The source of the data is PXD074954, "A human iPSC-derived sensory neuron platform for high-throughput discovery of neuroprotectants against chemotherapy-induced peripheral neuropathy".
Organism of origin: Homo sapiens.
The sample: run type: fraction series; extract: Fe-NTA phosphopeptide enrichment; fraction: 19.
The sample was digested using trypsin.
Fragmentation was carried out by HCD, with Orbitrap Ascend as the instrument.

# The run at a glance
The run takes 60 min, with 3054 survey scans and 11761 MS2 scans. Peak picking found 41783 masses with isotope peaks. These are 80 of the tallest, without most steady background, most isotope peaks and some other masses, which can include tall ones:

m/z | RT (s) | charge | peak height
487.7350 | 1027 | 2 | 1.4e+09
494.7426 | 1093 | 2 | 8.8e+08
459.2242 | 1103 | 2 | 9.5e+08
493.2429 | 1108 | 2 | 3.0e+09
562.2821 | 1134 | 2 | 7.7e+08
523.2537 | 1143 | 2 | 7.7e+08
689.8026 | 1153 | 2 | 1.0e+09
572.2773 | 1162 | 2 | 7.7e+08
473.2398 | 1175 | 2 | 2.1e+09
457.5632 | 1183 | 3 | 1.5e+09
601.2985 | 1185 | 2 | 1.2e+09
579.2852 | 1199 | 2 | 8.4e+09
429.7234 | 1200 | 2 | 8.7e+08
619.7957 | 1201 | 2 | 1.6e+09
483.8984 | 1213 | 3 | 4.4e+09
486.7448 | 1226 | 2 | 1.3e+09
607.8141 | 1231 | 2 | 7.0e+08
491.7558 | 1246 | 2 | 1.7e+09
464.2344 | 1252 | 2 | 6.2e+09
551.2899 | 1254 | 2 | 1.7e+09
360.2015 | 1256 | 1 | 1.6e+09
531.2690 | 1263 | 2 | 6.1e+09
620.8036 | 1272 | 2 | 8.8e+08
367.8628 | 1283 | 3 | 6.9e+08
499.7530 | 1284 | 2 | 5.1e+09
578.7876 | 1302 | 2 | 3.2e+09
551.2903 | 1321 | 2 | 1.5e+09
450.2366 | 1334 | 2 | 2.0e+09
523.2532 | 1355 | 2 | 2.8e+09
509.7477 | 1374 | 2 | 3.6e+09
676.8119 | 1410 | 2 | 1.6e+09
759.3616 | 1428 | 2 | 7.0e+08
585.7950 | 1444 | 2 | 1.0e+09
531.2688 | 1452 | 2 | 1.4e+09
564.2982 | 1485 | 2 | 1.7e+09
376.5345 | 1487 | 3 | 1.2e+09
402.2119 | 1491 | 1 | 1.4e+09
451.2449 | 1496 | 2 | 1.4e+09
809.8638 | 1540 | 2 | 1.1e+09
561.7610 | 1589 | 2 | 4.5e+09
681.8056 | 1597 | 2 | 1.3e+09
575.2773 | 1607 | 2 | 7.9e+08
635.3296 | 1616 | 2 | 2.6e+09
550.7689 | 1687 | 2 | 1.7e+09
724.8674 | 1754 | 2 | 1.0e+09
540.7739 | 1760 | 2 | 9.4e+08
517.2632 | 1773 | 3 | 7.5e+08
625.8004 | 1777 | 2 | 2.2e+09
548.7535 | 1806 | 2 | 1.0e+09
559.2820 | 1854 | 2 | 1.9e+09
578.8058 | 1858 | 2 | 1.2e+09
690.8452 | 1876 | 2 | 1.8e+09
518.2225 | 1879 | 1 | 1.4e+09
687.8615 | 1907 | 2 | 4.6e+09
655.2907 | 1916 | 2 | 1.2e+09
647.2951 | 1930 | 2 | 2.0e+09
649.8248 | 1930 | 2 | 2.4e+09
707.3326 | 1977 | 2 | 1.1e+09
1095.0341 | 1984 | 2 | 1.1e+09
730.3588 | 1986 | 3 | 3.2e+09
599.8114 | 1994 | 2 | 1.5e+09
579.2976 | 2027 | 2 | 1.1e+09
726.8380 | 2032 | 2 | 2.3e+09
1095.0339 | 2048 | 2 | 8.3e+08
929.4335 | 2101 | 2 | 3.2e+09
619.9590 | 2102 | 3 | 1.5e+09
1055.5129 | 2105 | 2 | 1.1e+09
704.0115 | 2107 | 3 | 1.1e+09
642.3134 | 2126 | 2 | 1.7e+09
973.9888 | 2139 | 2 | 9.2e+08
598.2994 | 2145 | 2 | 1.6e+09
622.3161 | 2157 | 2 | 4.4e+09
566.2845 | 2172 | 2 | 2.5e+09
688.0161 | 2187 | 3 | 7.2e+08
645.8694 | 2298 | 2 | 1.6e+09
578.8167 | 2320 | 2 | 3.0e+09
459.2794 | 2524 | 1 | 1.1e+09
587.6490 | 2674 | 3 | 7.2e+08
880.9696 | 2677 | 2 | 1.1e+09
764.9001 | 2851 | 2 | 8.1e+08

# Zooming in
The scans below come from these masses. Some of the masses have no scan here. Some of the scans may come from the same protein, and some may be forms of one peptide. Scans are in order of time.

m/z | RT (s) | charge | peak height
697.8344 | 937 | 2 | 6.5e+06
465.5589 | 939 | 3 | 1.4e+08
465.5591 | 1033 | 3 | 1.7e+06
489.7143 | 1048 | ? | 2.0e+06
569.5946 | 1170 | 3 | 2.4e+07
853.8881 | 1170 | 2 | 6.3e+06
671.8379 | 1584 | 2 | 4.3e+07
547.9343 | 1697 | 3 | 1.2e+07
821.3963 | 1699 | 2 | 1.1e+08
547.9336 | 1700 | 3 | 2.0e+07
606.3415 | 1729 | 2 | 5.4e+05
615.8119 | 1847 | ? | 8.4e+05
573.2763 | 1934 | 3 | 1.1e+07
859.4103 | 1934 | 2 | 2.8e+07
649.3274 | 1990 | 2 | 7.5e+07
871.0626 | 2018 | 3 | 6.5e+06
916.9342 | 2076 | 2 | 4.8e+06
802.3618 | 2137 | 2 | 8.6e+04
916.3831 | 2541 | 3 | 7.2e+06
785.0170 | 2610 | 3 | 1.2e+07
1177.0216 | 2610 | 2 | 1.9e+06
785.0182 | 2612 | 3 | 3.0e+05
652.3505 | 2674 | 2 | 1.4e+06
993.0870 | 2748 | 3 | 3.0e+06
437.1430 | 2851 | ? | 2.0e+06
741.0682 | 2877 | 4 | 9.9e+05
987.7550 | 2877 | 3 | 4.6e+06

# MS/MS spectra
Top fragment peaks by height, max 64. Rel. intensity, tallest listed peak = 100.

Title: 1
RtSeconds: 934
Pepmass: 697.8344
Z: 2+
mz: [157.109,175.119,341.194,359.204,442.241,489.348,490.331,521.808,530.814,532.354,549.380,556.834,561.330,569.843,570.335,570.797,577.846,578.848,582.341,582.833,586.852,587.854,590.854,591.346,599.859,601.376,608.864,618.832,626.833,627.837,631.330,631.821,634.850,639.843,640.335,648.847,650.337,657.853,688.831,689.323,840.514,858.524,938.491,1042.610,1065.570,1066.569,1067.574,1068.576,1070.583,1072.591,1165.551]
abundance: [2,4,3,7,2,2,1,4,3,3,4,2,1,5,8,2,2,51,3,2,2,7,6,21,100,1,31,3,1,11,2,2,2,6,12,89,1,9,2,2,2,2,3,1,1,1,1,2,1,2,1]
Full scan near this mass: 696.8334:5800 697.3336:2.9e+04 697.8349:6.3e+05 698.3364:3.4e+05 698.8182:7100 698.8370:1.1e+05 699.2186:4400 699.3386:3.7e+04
Assigned peaks: y1 +R 175.119; y3 +PS 359.204; b2 +[TMTpro]-AR 532.354; y1-H2O 157.109; y3-H2O 341.194; y4-H3PO4 442.241; b3-H3PO4 601.376; b5-H3PO4 938.491; precursor-H3PO4²⁺ 648.847; precursor-H2O²⁺ 688.831; precursor-NH3²⁺ 689.323
Candidate: [TMTpro]-ARS[Phospho]RT[Phospho]PSR
Estimated confidence: very likely
Lower-ranked matches: [TMTpro]-ARS[Phospho]RTPS[Phospho]R [long shot]
Source protein: Protein SON (SON, P18583)

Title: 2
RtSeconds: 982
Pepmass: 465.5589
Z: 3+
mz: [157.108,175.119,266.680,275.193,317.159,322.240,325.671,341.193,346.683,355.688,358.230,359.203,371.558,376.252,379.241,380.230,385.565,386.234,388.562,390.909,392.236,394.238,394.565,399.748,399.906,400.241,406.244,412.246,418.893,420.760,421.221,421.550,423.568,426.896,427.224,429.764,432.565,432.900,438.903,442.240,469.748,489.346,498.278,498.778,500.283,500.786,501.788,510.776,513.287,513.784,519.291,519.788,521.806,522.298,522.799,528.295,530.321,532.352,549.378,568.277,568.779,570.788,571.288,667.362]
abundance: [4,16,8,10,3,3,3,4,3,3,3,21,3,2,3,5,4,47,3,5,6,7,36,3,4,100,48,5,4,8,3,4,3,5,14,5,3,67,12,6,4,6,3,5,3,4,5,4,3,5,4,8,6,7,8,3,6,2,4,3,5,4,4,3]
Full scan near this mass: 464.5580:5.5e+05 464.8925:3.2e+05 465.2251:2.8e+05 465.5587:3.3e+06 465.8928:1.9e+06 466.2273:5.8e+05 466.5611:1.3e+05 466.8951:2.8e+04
Same neutral mass as scan 1, at another charge. The peaks in common include scan 1's b2, y1 and y3.
Assigned peaks: y1 +R 175.119; y3 +PS 359.203; b1 +[TMTpro]-A 376.252; b2 +R 532.352; b2²⁺ 266.680; y1-H2O 157.108; y3-H2O 341.193; y4-H3PO4 442.240; b4-H3PO4²⁺ 379.241; b5-H3PO4²⁺ 469.748; precursor-H3PO4³⁺ 432.900
Candidate: [TMTpro]-ARS[Phospho]RT[Phospho]PSR
Estimated confidence: very likely
Source protein: Protein SON (SON, P18583)

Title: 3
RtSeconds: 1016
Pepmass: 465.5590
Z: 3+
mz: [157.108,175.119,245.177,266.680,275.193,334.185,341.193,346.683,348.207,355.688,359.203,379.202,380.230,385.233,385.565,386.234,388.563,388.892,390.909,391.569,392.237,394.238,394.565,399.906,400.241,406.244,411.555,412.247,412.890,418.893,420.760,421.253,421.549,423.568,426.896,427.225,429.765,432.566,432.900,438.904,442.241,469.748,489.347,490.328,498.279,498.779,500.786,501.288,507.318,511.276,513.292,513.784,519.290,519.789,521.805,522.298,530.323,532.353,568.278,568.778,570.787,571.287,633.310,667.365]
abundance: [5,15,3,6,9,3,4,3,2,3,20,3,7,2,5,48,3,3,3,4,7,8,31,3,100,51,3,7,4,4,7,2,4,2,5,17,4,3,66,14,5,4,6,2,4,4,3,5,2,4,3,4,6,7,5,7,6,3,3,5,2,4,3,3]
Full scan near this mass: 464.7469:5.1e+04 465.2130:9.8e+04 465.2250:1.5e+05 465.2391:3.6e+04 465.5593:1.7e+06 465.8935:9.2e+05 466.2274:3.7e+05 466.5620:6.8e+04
Same precursor as scan 2. Recurring here: that scan's b2, b2²⁺, y1 and y3.
Assigned peaks: y1 +R 175.119; y3 +PS 359.203; b2 +[TMTpro]-AR 532.353; b2²⁺ 266.680; y1-H2O 157.108; y3-H2O 341.193; y4-H3PO4 442.241; b5-H3PO4²⁺ 469.748; precursor-H3PO4³⁺ 432.900
Candidate: [TMTpro]-ARS[Phospho]RT[Phospho]PSR
Estimated confidence: very likely
Source protein: Protein SON (SON, P18583)

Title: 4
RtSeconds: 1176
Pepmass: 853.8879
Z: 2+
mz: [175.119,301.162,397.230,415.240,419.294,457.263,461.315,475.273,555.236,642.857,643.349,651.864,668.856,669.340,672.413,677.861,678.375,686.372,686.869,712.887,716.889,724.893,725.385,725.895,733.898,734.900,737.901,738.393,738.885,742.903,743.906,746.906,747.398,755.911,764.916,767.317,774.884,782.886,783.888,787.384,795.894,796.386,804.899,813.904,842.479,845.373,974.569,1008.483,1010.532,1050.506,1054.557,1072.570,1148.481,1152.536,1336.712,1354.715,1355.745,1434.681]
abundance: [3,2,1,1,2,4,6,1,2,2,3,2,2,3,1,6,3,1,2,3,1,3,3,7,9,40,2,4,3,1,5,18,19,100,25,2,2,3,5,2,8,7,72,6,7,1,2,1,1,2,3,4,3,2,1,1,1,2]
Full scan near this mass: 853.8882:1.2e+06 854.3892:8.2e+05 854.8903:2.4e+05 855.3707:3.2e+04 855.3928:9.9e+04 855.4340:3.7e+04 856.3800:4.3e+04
Assigned peaks: y1 +R 175.119; y4 +RGS[Phospho] 555.236; y6 +PD 767.317; b1 +[TMTpro]-R 461.315; b3 +PN 672.413; b7 1152.536; y3-H3PO4 301.162; y4-H3PO4 457.263; y6-H3PO4 669.340; y10-H3PO4 1148.481; b5-H3PO4 842.479; b7-H3PO4 1054.557; b10-H3PO4 1434.681; precursor-H3PO4²⁺ 804.899; precursor-NH3²⁺ 845.373
Candidate: [TMTpro]-RPNTS[Phospho]PDRGS[Phospho]R
Estimated confidence: very likely
Lower-ranked matches: [TMTpro]-RPNT[Phospho]SPDRGS[Phospho]R [long shot]
Source protein: Zinc finger CCCH domain-containing protein 18 (ZC3H18, Q86VM9)

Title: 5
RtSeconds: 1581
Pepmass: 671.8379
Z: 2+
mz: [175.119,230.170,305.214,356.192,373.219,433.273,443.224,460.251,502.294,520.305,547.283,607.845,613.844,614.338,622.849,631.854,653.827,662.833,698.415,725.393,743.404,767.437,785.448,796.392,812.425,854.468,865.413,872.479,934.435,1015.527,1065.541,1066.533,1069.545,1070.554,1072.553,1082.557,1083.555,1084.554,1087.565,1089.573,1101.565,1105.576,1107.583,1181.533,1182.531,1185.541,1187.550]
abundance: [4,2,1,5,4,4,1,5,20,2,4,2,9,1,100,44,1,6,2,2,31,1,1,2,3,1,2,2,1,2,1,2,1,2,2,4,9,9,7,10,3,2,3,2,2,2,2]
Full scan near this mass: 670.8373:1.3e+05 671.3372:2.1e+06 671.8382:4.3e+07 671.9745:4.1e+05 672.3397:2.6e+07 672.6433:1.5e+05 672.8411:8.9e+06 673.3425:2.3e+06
Assigned peaks: y1 +R 175.119; y3 +PT 373.219; y4 +S 460.251; y5 +S 547.283; y7 +PV 743.404; b1 +[TMTpro]-Q 433.273; b4 +S[Phospho]PV 796.392; y3-NH3 356.192; y4-NH3 443.224; y7-H2O 725.393; y8-H3PO4 812.425; b2-H3PO4 502.294; b4-H3PO4 698.415; b5-H3PO4 785.448; b5-H2O 865.413; b6-H3PO4 872.479; precursor-H3PO4²⁺ 622.849; precursor-H2O²⁺ 662.833; intact tag 305.214
Candidate: [TMTpro]-QS[Phospho]PVSSPTR
Estimated confidence: near certain
Source protein: Choline-phosphate cytidylyltransferase B (PCYT1B, Q9Y5K3)

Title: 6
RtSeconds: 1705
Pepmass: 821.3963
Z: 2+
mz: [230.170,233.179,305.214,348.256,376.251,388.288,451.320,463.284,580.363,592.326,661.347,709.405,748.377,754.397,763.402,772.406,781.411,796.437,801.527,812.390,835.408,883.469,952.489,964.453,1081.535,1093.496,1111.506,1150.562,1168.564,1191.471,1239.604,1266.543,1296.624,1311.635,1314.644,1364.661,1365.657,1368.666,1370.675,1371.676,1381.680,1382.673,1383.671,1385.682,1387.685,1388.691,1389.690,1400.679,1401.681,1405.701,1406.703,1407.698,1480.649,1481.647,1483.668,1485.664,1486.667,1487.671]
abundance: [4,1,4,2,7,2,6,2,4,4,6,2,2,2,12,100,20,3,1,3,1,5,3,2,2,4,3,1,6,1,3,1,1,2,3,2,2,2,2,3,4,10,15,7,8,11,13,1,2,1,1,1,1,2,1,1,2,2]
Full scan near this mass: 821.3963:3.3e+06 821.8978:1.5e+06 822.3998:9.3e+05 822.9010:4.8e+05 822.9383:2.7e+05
Assigned peaks: y1 +K[TMTpro] 451.320; y2 +E 580.363; y3 +E 709.405; y4 +S 796.437; y5 +S 883.469; y8 +SES[Phospho] 1266.543; b1 +[TMTpro]-A 376.251; b2 +S 463.284; b3 +E 592.326; b8 1191.471; y6-H3PO4 952.489; y7-H3PO4 1081.535; y8-H3PO4 1168.564; b4-H3PO4 661.347; b5-H3PO4 748.377; b6-H3PO4 835.408; b7-H3PO4 964.453; b8-H3PO4 1093.496; a1 348.256; precursor-H3PO4²⁺ 772.406; precursor-H2O²⁺ 812.390; intact tag 305.214
Candidate: [TMTpro]-ASES[Phospho]SSEEK[TMTpro]
Estimated confidence: near certain
Source protein: Protein SON (SON, P18583)

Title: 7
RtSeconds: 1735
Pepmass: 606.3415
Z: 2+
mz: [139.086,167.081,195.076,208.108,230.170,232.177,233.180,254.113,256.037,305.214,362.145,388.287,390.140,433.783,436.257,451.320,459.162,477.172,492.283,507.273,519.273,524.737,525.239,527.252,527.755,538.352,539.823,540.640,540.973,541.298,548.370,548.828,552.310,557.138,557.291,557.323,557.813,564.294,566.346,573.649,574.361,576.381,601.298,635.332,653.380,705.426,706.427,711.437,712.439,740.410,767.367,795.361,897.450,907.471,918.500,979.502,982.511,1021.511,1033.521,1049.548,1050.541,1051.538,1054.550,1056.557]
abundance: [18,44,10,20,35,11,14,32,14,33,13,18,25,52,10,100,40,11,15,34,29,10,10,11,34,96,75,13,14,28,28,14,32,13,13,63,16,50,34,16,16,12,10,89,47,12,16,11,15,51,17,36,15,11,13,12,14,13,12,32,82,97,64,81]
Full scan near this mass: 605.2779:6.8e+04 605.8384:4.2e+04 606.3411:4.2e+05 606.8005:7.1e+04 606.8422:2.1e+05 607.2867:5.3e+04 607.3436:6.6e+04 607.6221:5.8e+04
Assigned peaks: no assignments
Candidate: no confident match

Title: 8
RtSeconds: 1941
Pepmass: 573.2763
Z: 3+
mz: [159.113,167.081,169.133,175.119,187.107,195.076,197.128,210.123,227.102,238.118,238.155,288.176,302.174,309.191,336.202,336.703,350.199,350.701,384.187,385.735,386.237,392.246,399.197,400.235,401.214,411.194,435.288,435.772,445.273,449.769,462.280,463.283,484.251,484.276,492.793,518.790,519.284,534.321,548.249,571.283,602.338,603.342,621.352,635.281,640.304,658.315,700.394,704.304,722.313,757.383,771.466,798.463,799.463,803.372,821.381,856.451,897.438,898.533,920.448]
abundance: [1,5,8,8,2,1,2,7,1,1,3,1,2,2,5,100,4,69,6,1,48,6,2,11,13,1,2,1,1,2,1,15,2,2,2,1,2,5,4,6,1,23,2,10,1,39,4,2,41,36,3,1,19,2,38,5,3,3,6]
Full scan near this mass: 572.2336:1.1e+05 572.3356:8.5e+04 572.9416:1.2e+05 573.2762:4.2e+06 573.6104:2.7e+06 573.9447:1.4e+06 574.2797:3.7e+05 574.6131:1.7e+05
Assigned peaks: y1 +R 175.119; y3 +PE 401.214; y4 +M[Oxidation] 548.249; y5 +S 635.281; y6 +S 722.313; y7 +V 821.381; y7²⁺ 411.194; y8 +V 920.448; b1 +[TMTpro]-S 392.246; b2 +A 463.283; b3 +A 534.321; b6 +S[Phospho]PV 897.438; y3-NH3 384.187; y4-CH4SO 484.251; y5-CH4SO 571.283; y6-CH4SO 658.315; y6-H2O 704.304; y7-CH4SO 757.383; y7-H2O 803.372; y8-CH4SO 856.451; b2-H2O 445.273; b4-H3PO4 603.342; b5-H3PO4 700.394; b6-H3PO4 799.463; b7-H3PO4 898.533; a2 435.288
Candidate: [TMTpro]-SAAS[Phospho]PVVSSM[Oxidation]PER
Estimated confidence: near certain
Source protein: Protein SON (SON, P18583)

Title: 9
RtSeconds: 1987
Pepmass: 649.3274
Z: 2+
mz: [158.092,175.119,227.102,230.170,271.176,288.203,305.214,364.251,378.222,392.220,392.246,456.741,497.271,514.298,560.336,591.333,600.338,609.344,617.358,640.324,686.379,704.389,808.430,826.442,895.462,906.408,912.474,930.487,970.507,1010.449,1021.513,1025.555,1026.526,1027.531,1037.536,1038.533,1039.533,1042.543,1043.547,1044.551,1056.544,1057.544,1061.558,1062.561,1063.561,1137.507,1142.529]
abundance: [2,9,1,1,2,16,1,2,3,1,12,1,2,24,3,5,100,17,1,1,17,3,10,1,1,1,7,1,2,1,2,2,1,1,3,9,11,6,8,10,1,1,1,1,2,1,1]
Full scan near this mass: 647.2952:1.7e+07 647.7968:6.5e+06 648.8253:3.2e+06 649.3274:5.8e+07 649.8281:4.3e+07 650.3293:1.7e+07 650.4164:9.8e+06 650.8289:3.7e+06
Assigned peaks: y1 +R 175.119; y2 +L 288.203; y4 +PE 514.298; y8 906.408; b1 +[TMTpro]-S 392.246; b3 +PA 560.336; b4 +G 617.358; b7 +S[Phospho]PE 1010.449; y1-NH3 158.092; y2-NH3 271.176; y4-NH3 497.271; y8-H3PO4 808.430; b5-H3PO4 686.379; b7-H3PO4 912.474; b8-H3PO4 1025.555; a1 364.251; precursor-H3PO4²⁺ 600.338; precursor-H2O²⁺ 640.324; PE internal 227.102; intact tag 305.214
Candidate: [TMTpro]-SPAGS[Phospho]PELR
Estimated confidence: near certain
Source protein: Chromosome alignment-maintaining phosphoprotein 1 (CHAMP1, Q96JM3)

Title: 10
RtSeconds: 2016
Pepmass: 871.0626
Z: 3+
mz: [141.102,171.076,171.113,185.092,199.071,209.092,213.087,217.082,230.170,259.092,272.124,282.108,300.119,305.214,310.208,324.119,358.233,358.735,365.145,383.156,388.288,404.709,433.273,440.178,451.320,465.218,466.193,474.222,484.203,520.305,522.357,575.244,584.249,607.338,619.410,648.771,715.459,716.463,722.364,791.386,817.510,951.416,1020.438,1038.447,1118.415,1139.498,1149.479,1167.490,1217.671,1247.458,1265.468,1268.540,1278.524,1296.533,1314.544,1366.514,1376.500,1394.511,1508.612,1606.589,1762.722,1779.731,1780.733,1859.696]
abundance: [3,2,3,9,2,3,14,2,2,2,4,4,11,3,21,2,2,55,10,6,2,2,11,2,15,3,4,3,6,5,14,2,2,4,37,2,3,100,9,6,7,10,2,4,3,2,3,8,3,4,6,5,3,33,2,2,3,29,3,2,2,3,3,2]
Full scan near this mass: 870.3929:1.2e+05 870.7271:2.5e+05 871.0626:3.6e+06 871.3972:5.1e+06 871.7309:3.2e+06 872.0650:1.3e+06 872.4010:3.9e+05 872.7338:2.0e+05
Assigned peaks: y1 +K[TMTpro] 451.320; y2 +A 522.357; y3 +P 619.410; y3²⁺ 310.208; y4 +P 716.463; y4²⁺ 358.735; y5 +T 817.510; y9 1217.671; b1 +[TMTpro]-Q 433.273; b2 +S 520.305; b3 +S 607.338; b4 +D 722.364; b8 1265.468; b9 +E 1394.511; b11 +PD 1606.589; b5-H3PO4 791.386; b6-H3PO4 951.416; b7-H3PO4 1038.447; b7-H2O 1118.415; b8-H3PO4 1167.490; b8-H2O 1247.458; b9-H3PO4 1296.533; b9-H2O 1376.500; b11-H3PO4 1508.612; a9 1366.514; PD-CO internal 185.092; SE-H2O internal 199.071; PD internal 213.087; SE internal 217.082; EE internal 259.092; PDS-H2O internal 282.108; PDS internal 300.119; intact tag 305.214
Candidate: [TMTpro]-QSSDS[Phospho]C[Carbamidomethyl]SEEPDSTTPPAK[TMTpro]
Estimated confidence: near certain
Source protein: Zinc finger protein 687 (ZNF687, Q8N1G0)

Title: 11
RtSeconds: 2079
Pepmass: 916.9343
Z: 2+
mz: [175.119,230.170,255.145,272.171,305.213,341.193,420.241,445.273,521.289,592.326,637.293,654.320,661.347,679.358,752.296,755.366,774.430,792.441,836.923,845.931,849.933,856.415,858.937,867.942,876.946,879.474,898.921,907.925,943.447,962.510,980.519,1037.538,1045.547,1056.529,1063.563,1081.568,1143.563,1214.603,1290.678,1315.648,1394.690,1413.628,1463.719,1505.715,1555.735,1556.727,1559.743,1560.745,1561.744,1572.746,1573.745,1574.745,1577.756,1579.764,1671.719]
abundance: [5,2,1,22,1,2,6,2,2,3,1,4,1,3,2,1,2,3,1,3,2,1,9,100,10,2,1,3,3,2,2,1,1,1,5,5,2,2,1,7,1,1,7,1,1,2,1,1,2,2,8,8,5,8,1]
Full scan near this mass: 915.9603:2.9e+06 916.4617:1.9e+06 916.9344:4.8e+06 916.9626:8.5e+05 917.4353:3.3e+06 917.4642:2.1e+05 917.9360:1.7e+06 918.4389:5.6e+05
Assigned peaks: y1 +R 175.119; y2 +P 272.171; y6 752.296; y13 1413.628; b1 +[TMTpro]-D 420.241; b2 +T 521.289; b3 +A 592.326; b4 +S 679.358; b5 +L 792.441; b6 +S 879.474; b7 +T 980.519; b8 +T 1081.568; b11 +PSE 1394.690; y2-NH3 255.145; y3-H3PO4 341.193; y6-H3PO4 654.320; y7-H3PO4 755.366; y8-H3PO4 856.415; y9-H3PO4 943.447; y10-H3PO4 1056.529; y11-H3PO4 1143.563; y12-H3PO4 1214.603; y13-H3PO4 1315.648; b4-H2O 661.347; b5-H2O 774.430; b7-H2O 962.510; b8-H2O 1063.563; b12-H3PO4 1463.719; precursor-H3PO4²⁺ 867.942; precursor-H2O²⁺ 907.925; intact tag 305.213
Candidate: [TMTpro]-DTASLSTTPSES[Phospho]PR
Estimated confidence: near certain
Source protein: Gephyrin (GPHN, Q9NQX3)

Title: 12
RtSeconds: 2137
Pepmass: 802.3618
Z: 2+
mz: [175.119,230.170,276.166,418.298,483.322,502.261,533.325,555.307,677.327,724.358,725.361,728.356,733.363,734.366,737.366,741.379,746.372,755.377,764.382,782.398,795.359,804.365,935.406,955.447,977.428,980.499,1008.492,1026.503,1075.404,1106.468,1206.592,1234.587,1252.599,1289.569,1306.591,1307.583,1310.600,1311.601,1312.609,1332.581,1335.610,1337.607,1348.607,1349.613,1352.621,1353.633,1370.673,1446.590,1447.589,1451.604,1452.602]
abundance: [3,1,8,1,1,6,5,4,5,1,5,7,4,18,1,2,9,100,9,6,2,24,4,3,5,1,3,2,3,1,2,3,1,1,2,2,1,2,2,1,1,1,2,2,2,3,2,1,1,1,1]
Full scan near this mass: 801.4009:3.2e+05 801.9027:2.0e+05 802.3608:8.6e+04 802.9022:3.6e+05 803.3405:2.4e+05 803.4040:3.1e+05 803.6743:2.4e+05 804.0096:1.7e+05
Assigned peaks: no assignments
Candidate: none found

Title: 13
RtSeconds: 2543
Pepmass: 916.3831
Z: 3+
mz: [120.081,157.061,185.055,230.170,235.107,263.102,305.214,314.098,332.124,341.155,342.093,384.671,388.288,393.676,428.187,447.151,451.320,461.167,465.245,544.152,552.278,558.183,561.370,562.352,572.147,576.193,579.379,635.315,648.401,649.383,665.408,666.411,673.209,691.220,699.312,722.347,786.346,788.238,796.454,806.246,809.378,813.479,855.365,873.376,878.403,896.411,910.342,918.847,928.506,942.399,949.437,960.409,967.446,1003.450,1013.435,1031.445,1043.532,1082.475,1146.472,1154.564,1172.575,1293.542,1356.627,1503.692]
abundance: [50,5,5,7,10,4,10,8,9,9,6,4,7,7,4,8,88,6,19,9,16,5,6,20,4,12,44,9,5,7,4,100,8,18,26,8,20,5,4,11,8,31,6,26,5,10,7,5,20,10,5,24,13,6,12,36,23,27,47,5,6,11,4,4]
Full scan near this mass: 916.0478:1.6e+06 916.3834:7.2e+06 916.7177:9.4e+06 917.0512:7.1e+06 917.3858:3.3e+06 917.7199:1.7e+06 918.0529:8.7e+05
Assigned peaks: y1 +K[TMTpro] 451.320; y2 +Q 579.379; y3 +S 666.411; y4 +F 813.479; y5 +D 928.506; y6 +D 1043.532; y7 +E 1172.575; b1 +[TMTpro]-C[Carbamidomethyl] 465.245; b2 +S 552.278; b3 +M[Oxidation] 699.312; b4 +S 786.346; b5 +S 873.376; b6 +S 960.409; b7 +A 1031.445; b8 +D 1146.472; b9 +F 1293.542; y2-H2O 561.370; y2-NH3 562.352; y3-H2O 648.401; y3-NH3 649.383; y4-NH3 796.454; y7-H2O 1154.564; y9-H3PO4 1356.627; y10-H3PO4 1503.692; b3-CH4SO 635.315; b4-CH4SO 722.347; b5-CH4SO 809.378; b5-H2O 855.365; b6-CH4SO 896.411; b6-H2O 942.399; b7-CH4SO 967.446; b7-H2O 1013.435; b8-CH4SO 1082.475; a7 1003.450; FS internal 235.107; DF internal 263.102; immonium F 120.081; intact tag 305.214
Candidate: [TMTpro]-C[Carbamidomethyl]SM[Oxidation]SSSADFS[Phospho]DEDDFSQK[TMTpro]
Estimated confidence: near certain
Source protein: Isoform 6 of Dystonin (DST, Q03001-11)

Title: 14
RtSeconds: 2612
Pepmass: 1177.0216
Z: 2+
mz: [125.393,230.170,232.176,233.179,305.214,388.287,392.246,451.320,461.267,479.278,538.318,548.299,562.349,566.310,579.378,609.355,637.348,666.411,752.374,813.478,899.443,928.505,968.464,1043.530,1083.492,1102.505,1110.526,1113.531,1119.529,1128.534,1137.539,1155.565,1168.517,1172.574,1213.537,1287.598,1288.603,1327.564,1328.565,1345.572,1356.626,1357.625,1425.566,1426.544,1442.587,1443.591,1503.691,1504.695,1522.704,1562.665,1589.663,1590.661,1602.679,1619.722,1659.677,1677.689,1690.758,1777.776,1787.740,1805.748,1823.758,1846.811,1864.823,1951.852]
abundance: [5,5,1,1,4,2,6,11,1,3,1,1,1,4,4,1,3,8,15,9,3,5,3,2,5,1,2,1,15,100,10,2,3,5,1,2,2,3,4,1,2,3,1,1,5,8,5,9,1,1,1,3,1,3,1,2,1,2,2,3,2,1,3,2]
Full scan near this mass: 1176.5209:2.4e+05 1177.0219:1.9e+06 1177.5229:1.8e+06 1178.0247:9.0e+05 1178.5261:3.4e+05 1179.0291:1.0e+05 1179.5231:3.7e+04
Against scan 13, this peptide measures about 394.10 Da lighter. Recurring here: that scan's y1, y2, y3, y4, y5, y6 and y7. Moved by the same mass: that scan's b4 to 392.246 (b1 here), b5 to 479.278 (b2 here), b6 to 566.310 (b3 here), b7 to 637.348 (b4 here), b8 to 752.374 (b5 here).
Assigned peaks: y1 +K[TMTpro] 451.320; y2 +Q 579.378; y3 +S 666.411; y4 +F 813.478; y5 +D 928.505; y6 +D 1043.530; y7 +E 1172.574; y8 +D 1287.598; y12 1787.740; b1 +[TMTpro]-S 392.246; b2 +S 479.278; b3 +S 566.310; b4 +A 637.348; b5 +D 752.374; b6 +F 899.443; y2-NH3 562.349; y9-H3PO4 1356.626; y10-H3PO4 1503.691; b2-H2O 461.267; b3-H2O 548.299; b7-H3PO4 968.464; b8-H3PO4 1083.492; b10-H3PO4 1327.564; b11-H3PO4 1442.587; b12-H3PO4 1589.663; a3 538.318; a4 609.355; precursor-NH3²⁺ 1168.517; intact tag 305.214; y8 13C 1288.603; b10-H3PO4 13C 1328.565; b11-H3PO4 13C 1443.591
Candidate: [TMTpro]-SSSADFS[Phospho]DEDDFSQK[TMTpro]
Estimated confidence: near certain
Source protein: Isoform 6 of Dystonin (DST, Q03001-11)

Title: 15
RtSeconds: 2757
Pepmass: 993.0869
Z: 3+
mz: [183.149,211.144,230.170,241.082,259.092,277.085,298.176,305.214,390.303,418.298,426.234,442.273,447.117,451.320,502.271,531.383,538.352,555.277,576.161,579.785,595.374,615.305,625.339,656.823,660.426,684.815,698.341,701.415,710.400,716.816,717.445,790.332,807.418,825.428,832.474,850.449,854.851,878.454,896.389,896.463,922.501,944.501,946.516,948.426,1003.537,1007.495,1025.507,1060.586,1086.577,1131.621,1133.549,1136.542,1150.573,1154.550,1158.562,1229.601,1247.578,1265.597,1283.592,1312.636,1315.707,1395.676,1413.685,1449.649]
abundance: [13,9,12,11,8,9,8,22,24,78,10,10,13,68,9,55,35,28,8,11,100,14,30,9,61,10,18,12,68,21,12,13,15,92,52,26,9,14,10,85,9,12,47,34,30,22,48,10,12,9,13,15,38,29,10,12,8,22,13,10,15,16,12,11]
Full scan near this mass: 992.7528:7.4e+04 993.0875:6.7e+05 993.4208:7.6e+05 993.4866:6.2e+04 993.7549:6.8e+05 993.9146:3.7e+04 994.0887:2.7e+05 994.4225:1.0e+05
Assigned peaks: y1 +K[TMTpro] 451.320; y2 +S 538.352; y3 +G 595.374; y4 +D 710.400; y5 +D 825.428; y6 +A 896.463; y7 +E 1025.507; y8 +E 1154.550; y9 +E 1283.592; b1 +[TMTpro]-I 418.298; b2 +L 531.383; b3 +E 660.426; b4 +G 717.445; b5 +D 832.474; b6 +N 946.516; b7 +G 1003.537; b8 +M[Oxidation] 1150.573; b9 +D 1265.597; y5-H2O 807.418; y6-H2O 878.454; y7-H2O 1007.495; y8-H2O 1136.542; b8-CH4SO 1086.577; b8-NH3 1133.549; b9-H2O 1247.578; b11-H3PO4 1449.649; a1 390.303; EE-H2O internal 241.082; EE internal 259.092; M[Oxidation]E internal 277.085; intact tag 305.214
Candidate: [TMTpro]-ILEGDNGM[Oxidation]DS[Phospho]DM[Oxidation]EEEADDGSK[TMTpro]
Estimated confidence: near certain
Source protein: Caspase activity and apoptosis inhibitor 1 (CAAP1, Q9H8G2)

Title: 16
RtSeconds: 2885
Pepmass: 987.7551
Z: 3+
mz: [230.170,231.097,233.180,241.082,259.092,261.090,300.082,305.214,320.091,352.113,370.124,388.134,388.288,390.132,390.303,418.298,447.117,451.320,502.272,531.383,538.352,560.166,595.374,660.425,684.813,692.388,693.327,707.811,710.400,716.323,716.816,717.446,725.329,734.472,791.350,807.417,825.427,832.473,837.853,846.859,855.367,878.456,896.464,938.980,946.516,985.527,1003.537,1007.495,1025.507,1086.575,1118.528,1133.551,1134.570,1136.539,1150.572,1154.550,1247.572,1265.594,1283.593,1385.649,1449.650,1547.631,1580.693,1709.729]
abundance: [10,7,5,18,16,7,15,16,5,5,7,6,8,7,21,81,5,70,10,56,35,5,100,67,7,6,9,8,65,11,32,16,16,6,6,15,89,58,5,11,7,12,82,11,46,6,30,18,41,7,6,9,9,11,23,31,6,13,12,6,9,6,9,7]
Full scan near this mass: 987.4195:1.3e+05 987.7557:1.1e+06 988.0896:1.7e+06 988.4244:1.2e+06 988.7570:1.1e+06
Compared with scan 15, this peptide measures about 16.00 Da lighter. Recurring here: scan 15's y2, y3, y4, y5, y6, y7, y8 and y9.
Assigned peaks: y1 +K[TMTpro] 451.320; y2 +S 538.352; y3 +G 595.374; y4 +D 710.400; y5 +D 825.427; y6 +A 896.464; y7 +E 1025.507; y8 +E 1154.550; y9 +E 1283.593; b1 +[TMTpro]-I 418.298; b2 +L 531.383; b3 +E 660.425; b4 +G 717.446; b5 +D 832.473; b6 +N 946.516; b7 +G 1003.537; b8 +M[Oxidation] 1150.572; b9 +D 1265.594; b11 +S[Phospho]D 1547.631; y4-H2O 692.388; y5-H2O 807.417; y6-H2O 878.456; y7-H2O 1007.495; y8-H2O 1136.539; b7-H2O 985.527; b8-CH4SO 1086.575; b8-NH3 1133.551; b11-H3PO4 1449.650; b12-H3PO4 1580.693; b13-H3PO4 1709.729; a1 390.303; EE-CO internal 231.097; EE-H2O internal 241.082; EE internal 259.092; ME internal 261.090; GM[Oxidation]D internal 320.091; EEE-H2O internal 370.124; EEE internal 388.134; MEE internal 390.132; intact tag 305.214
Candidate: [TMTpro]-ILEGDNGM[Oxidation]DS[Phospho]DMEEEADDGSK[TMTpro]
Estimated confidence: near certain
Source protein: Caspase activity and apoptosis inhibitor 1 (CAAP1, Q9H8G2)

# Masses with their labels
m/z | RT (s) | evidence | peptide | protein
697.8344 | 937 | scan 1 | [TMTpro]-ARS[Phospho]RT[Phospho]PSR (site uncertain) | SON
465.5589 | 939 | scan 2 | [TMTpro]-ARS[Phospho]RT[Phospho]PSR | SON
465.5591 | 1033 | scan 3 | [TMTpro]-ARS[Phospho]RT[Phospho]PSR | SON
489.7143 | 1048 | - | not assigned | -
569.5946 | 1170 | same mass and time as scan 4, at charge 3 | [TMTpro]-RPNTS[Phospho]PDRGS[Phospho]R (site uncertain) | ZC3H18
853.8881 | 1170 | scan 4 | [TMTpro]-RPNTS[Phospho]PDRGS[Phospho]R (site uncertain) | ZC3H18
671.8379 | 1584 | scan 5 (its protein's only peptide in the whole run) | [TMTpro]-QS[Phospho]PVSSPTR | PCYT1B (rests on one peptide)
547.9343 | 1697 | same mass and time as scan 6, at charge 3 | [TMTpro]-ASES[Phospho]SSEEK[TMTpro] | SON
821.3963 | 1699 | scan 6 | [TMTpro]-ASES[Phospho]SSEEK[TMTpro] | SON
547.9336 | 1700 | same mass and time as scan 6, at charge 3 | [TMTpro]-ASES[Phospho]SSEEK[TMTpro] | SON
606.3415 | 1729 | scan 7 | not assigned | -
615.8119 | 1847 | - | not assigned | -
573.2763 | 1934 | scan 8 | [TMTpro]-SAAS[Phospho]PVVSSM[Oxidation]PER | SON
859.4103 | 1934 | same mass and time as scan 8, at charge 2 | [TMTpro]-SAAS[Phospho]PVVSSM[Oxidation]PER | SON
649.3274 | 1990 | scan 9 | [TMTpro]-SPAGS[Phospho]PELR | CHAMP1
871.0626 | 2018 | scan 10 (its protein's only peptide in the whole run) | [TMTpro]-QSSDS[Phospho]C[Carbamidomethyl]SEEPDSTTPPAK[TMTpro] | ZNF687 (rests on one peptide)
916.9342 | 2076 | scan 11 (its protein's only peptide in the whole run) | [TMTpro]-DTASLSTTPSES[Phospho]PR | GPHN (rests on one peptide)
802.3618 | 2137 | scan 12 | not assigned | -
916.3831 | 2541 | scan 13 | [TMTpro]-C[Carbamidomethyl]SM[Oxidation]SSSADFS[Phospho]DEDDFSQK[TMTpro] | DST
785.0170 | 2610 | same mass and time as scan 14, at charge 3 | [TMTpro]-SSSADFS[Phospho]DEDDFSQK[TMTpro] | DST
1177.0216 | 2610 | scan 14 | [TMTpro]-SSSADFS[Phospho]DEDDFSQK[TMTpro] | DST
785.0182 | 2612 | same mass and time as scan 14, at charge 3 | [TMTpro]-SSSADFS[Phospho]DEDDFSQK[TMTpro] | DST
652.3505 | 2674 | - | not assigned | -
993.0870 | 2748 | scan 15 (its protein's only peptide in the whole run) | [TMTpro]-ILEGDNGM[Oxidation]DS[Phospho]DM[Oxidation]EEEADDGSK[TMTpro] | CAAP1 (rests on one peptide)
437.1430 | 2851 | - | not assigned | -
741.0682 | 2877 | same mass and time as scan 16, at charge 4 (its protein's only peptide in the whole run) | [TMTpro]-ILEGDNGM[Oxidation]DS[Phospho]DMEEEADDGSK[TMTpro] | CAAP1 (rests on one peptide)
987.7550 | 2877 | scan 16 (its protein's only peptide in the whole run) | [TMTpro]-ILEGDNGM[Oxidation]DS[Phospho]DMEEEADDGSK[TMTpro] | CAAP1 (rests on one peptide)

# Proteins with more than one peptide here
- Scans 1, 2, 3, 6 and 8: 3 peptides of Protein SON (SON, P18583). These scans cover residues 1766-1787 and 1920-1927 of its 2426 residues.
- Scans 13 and 14: 2 peptides of Isoform 6 of Dystonin (DST, Q03001-11). These scans cover residues 148-165 of its 224 residues.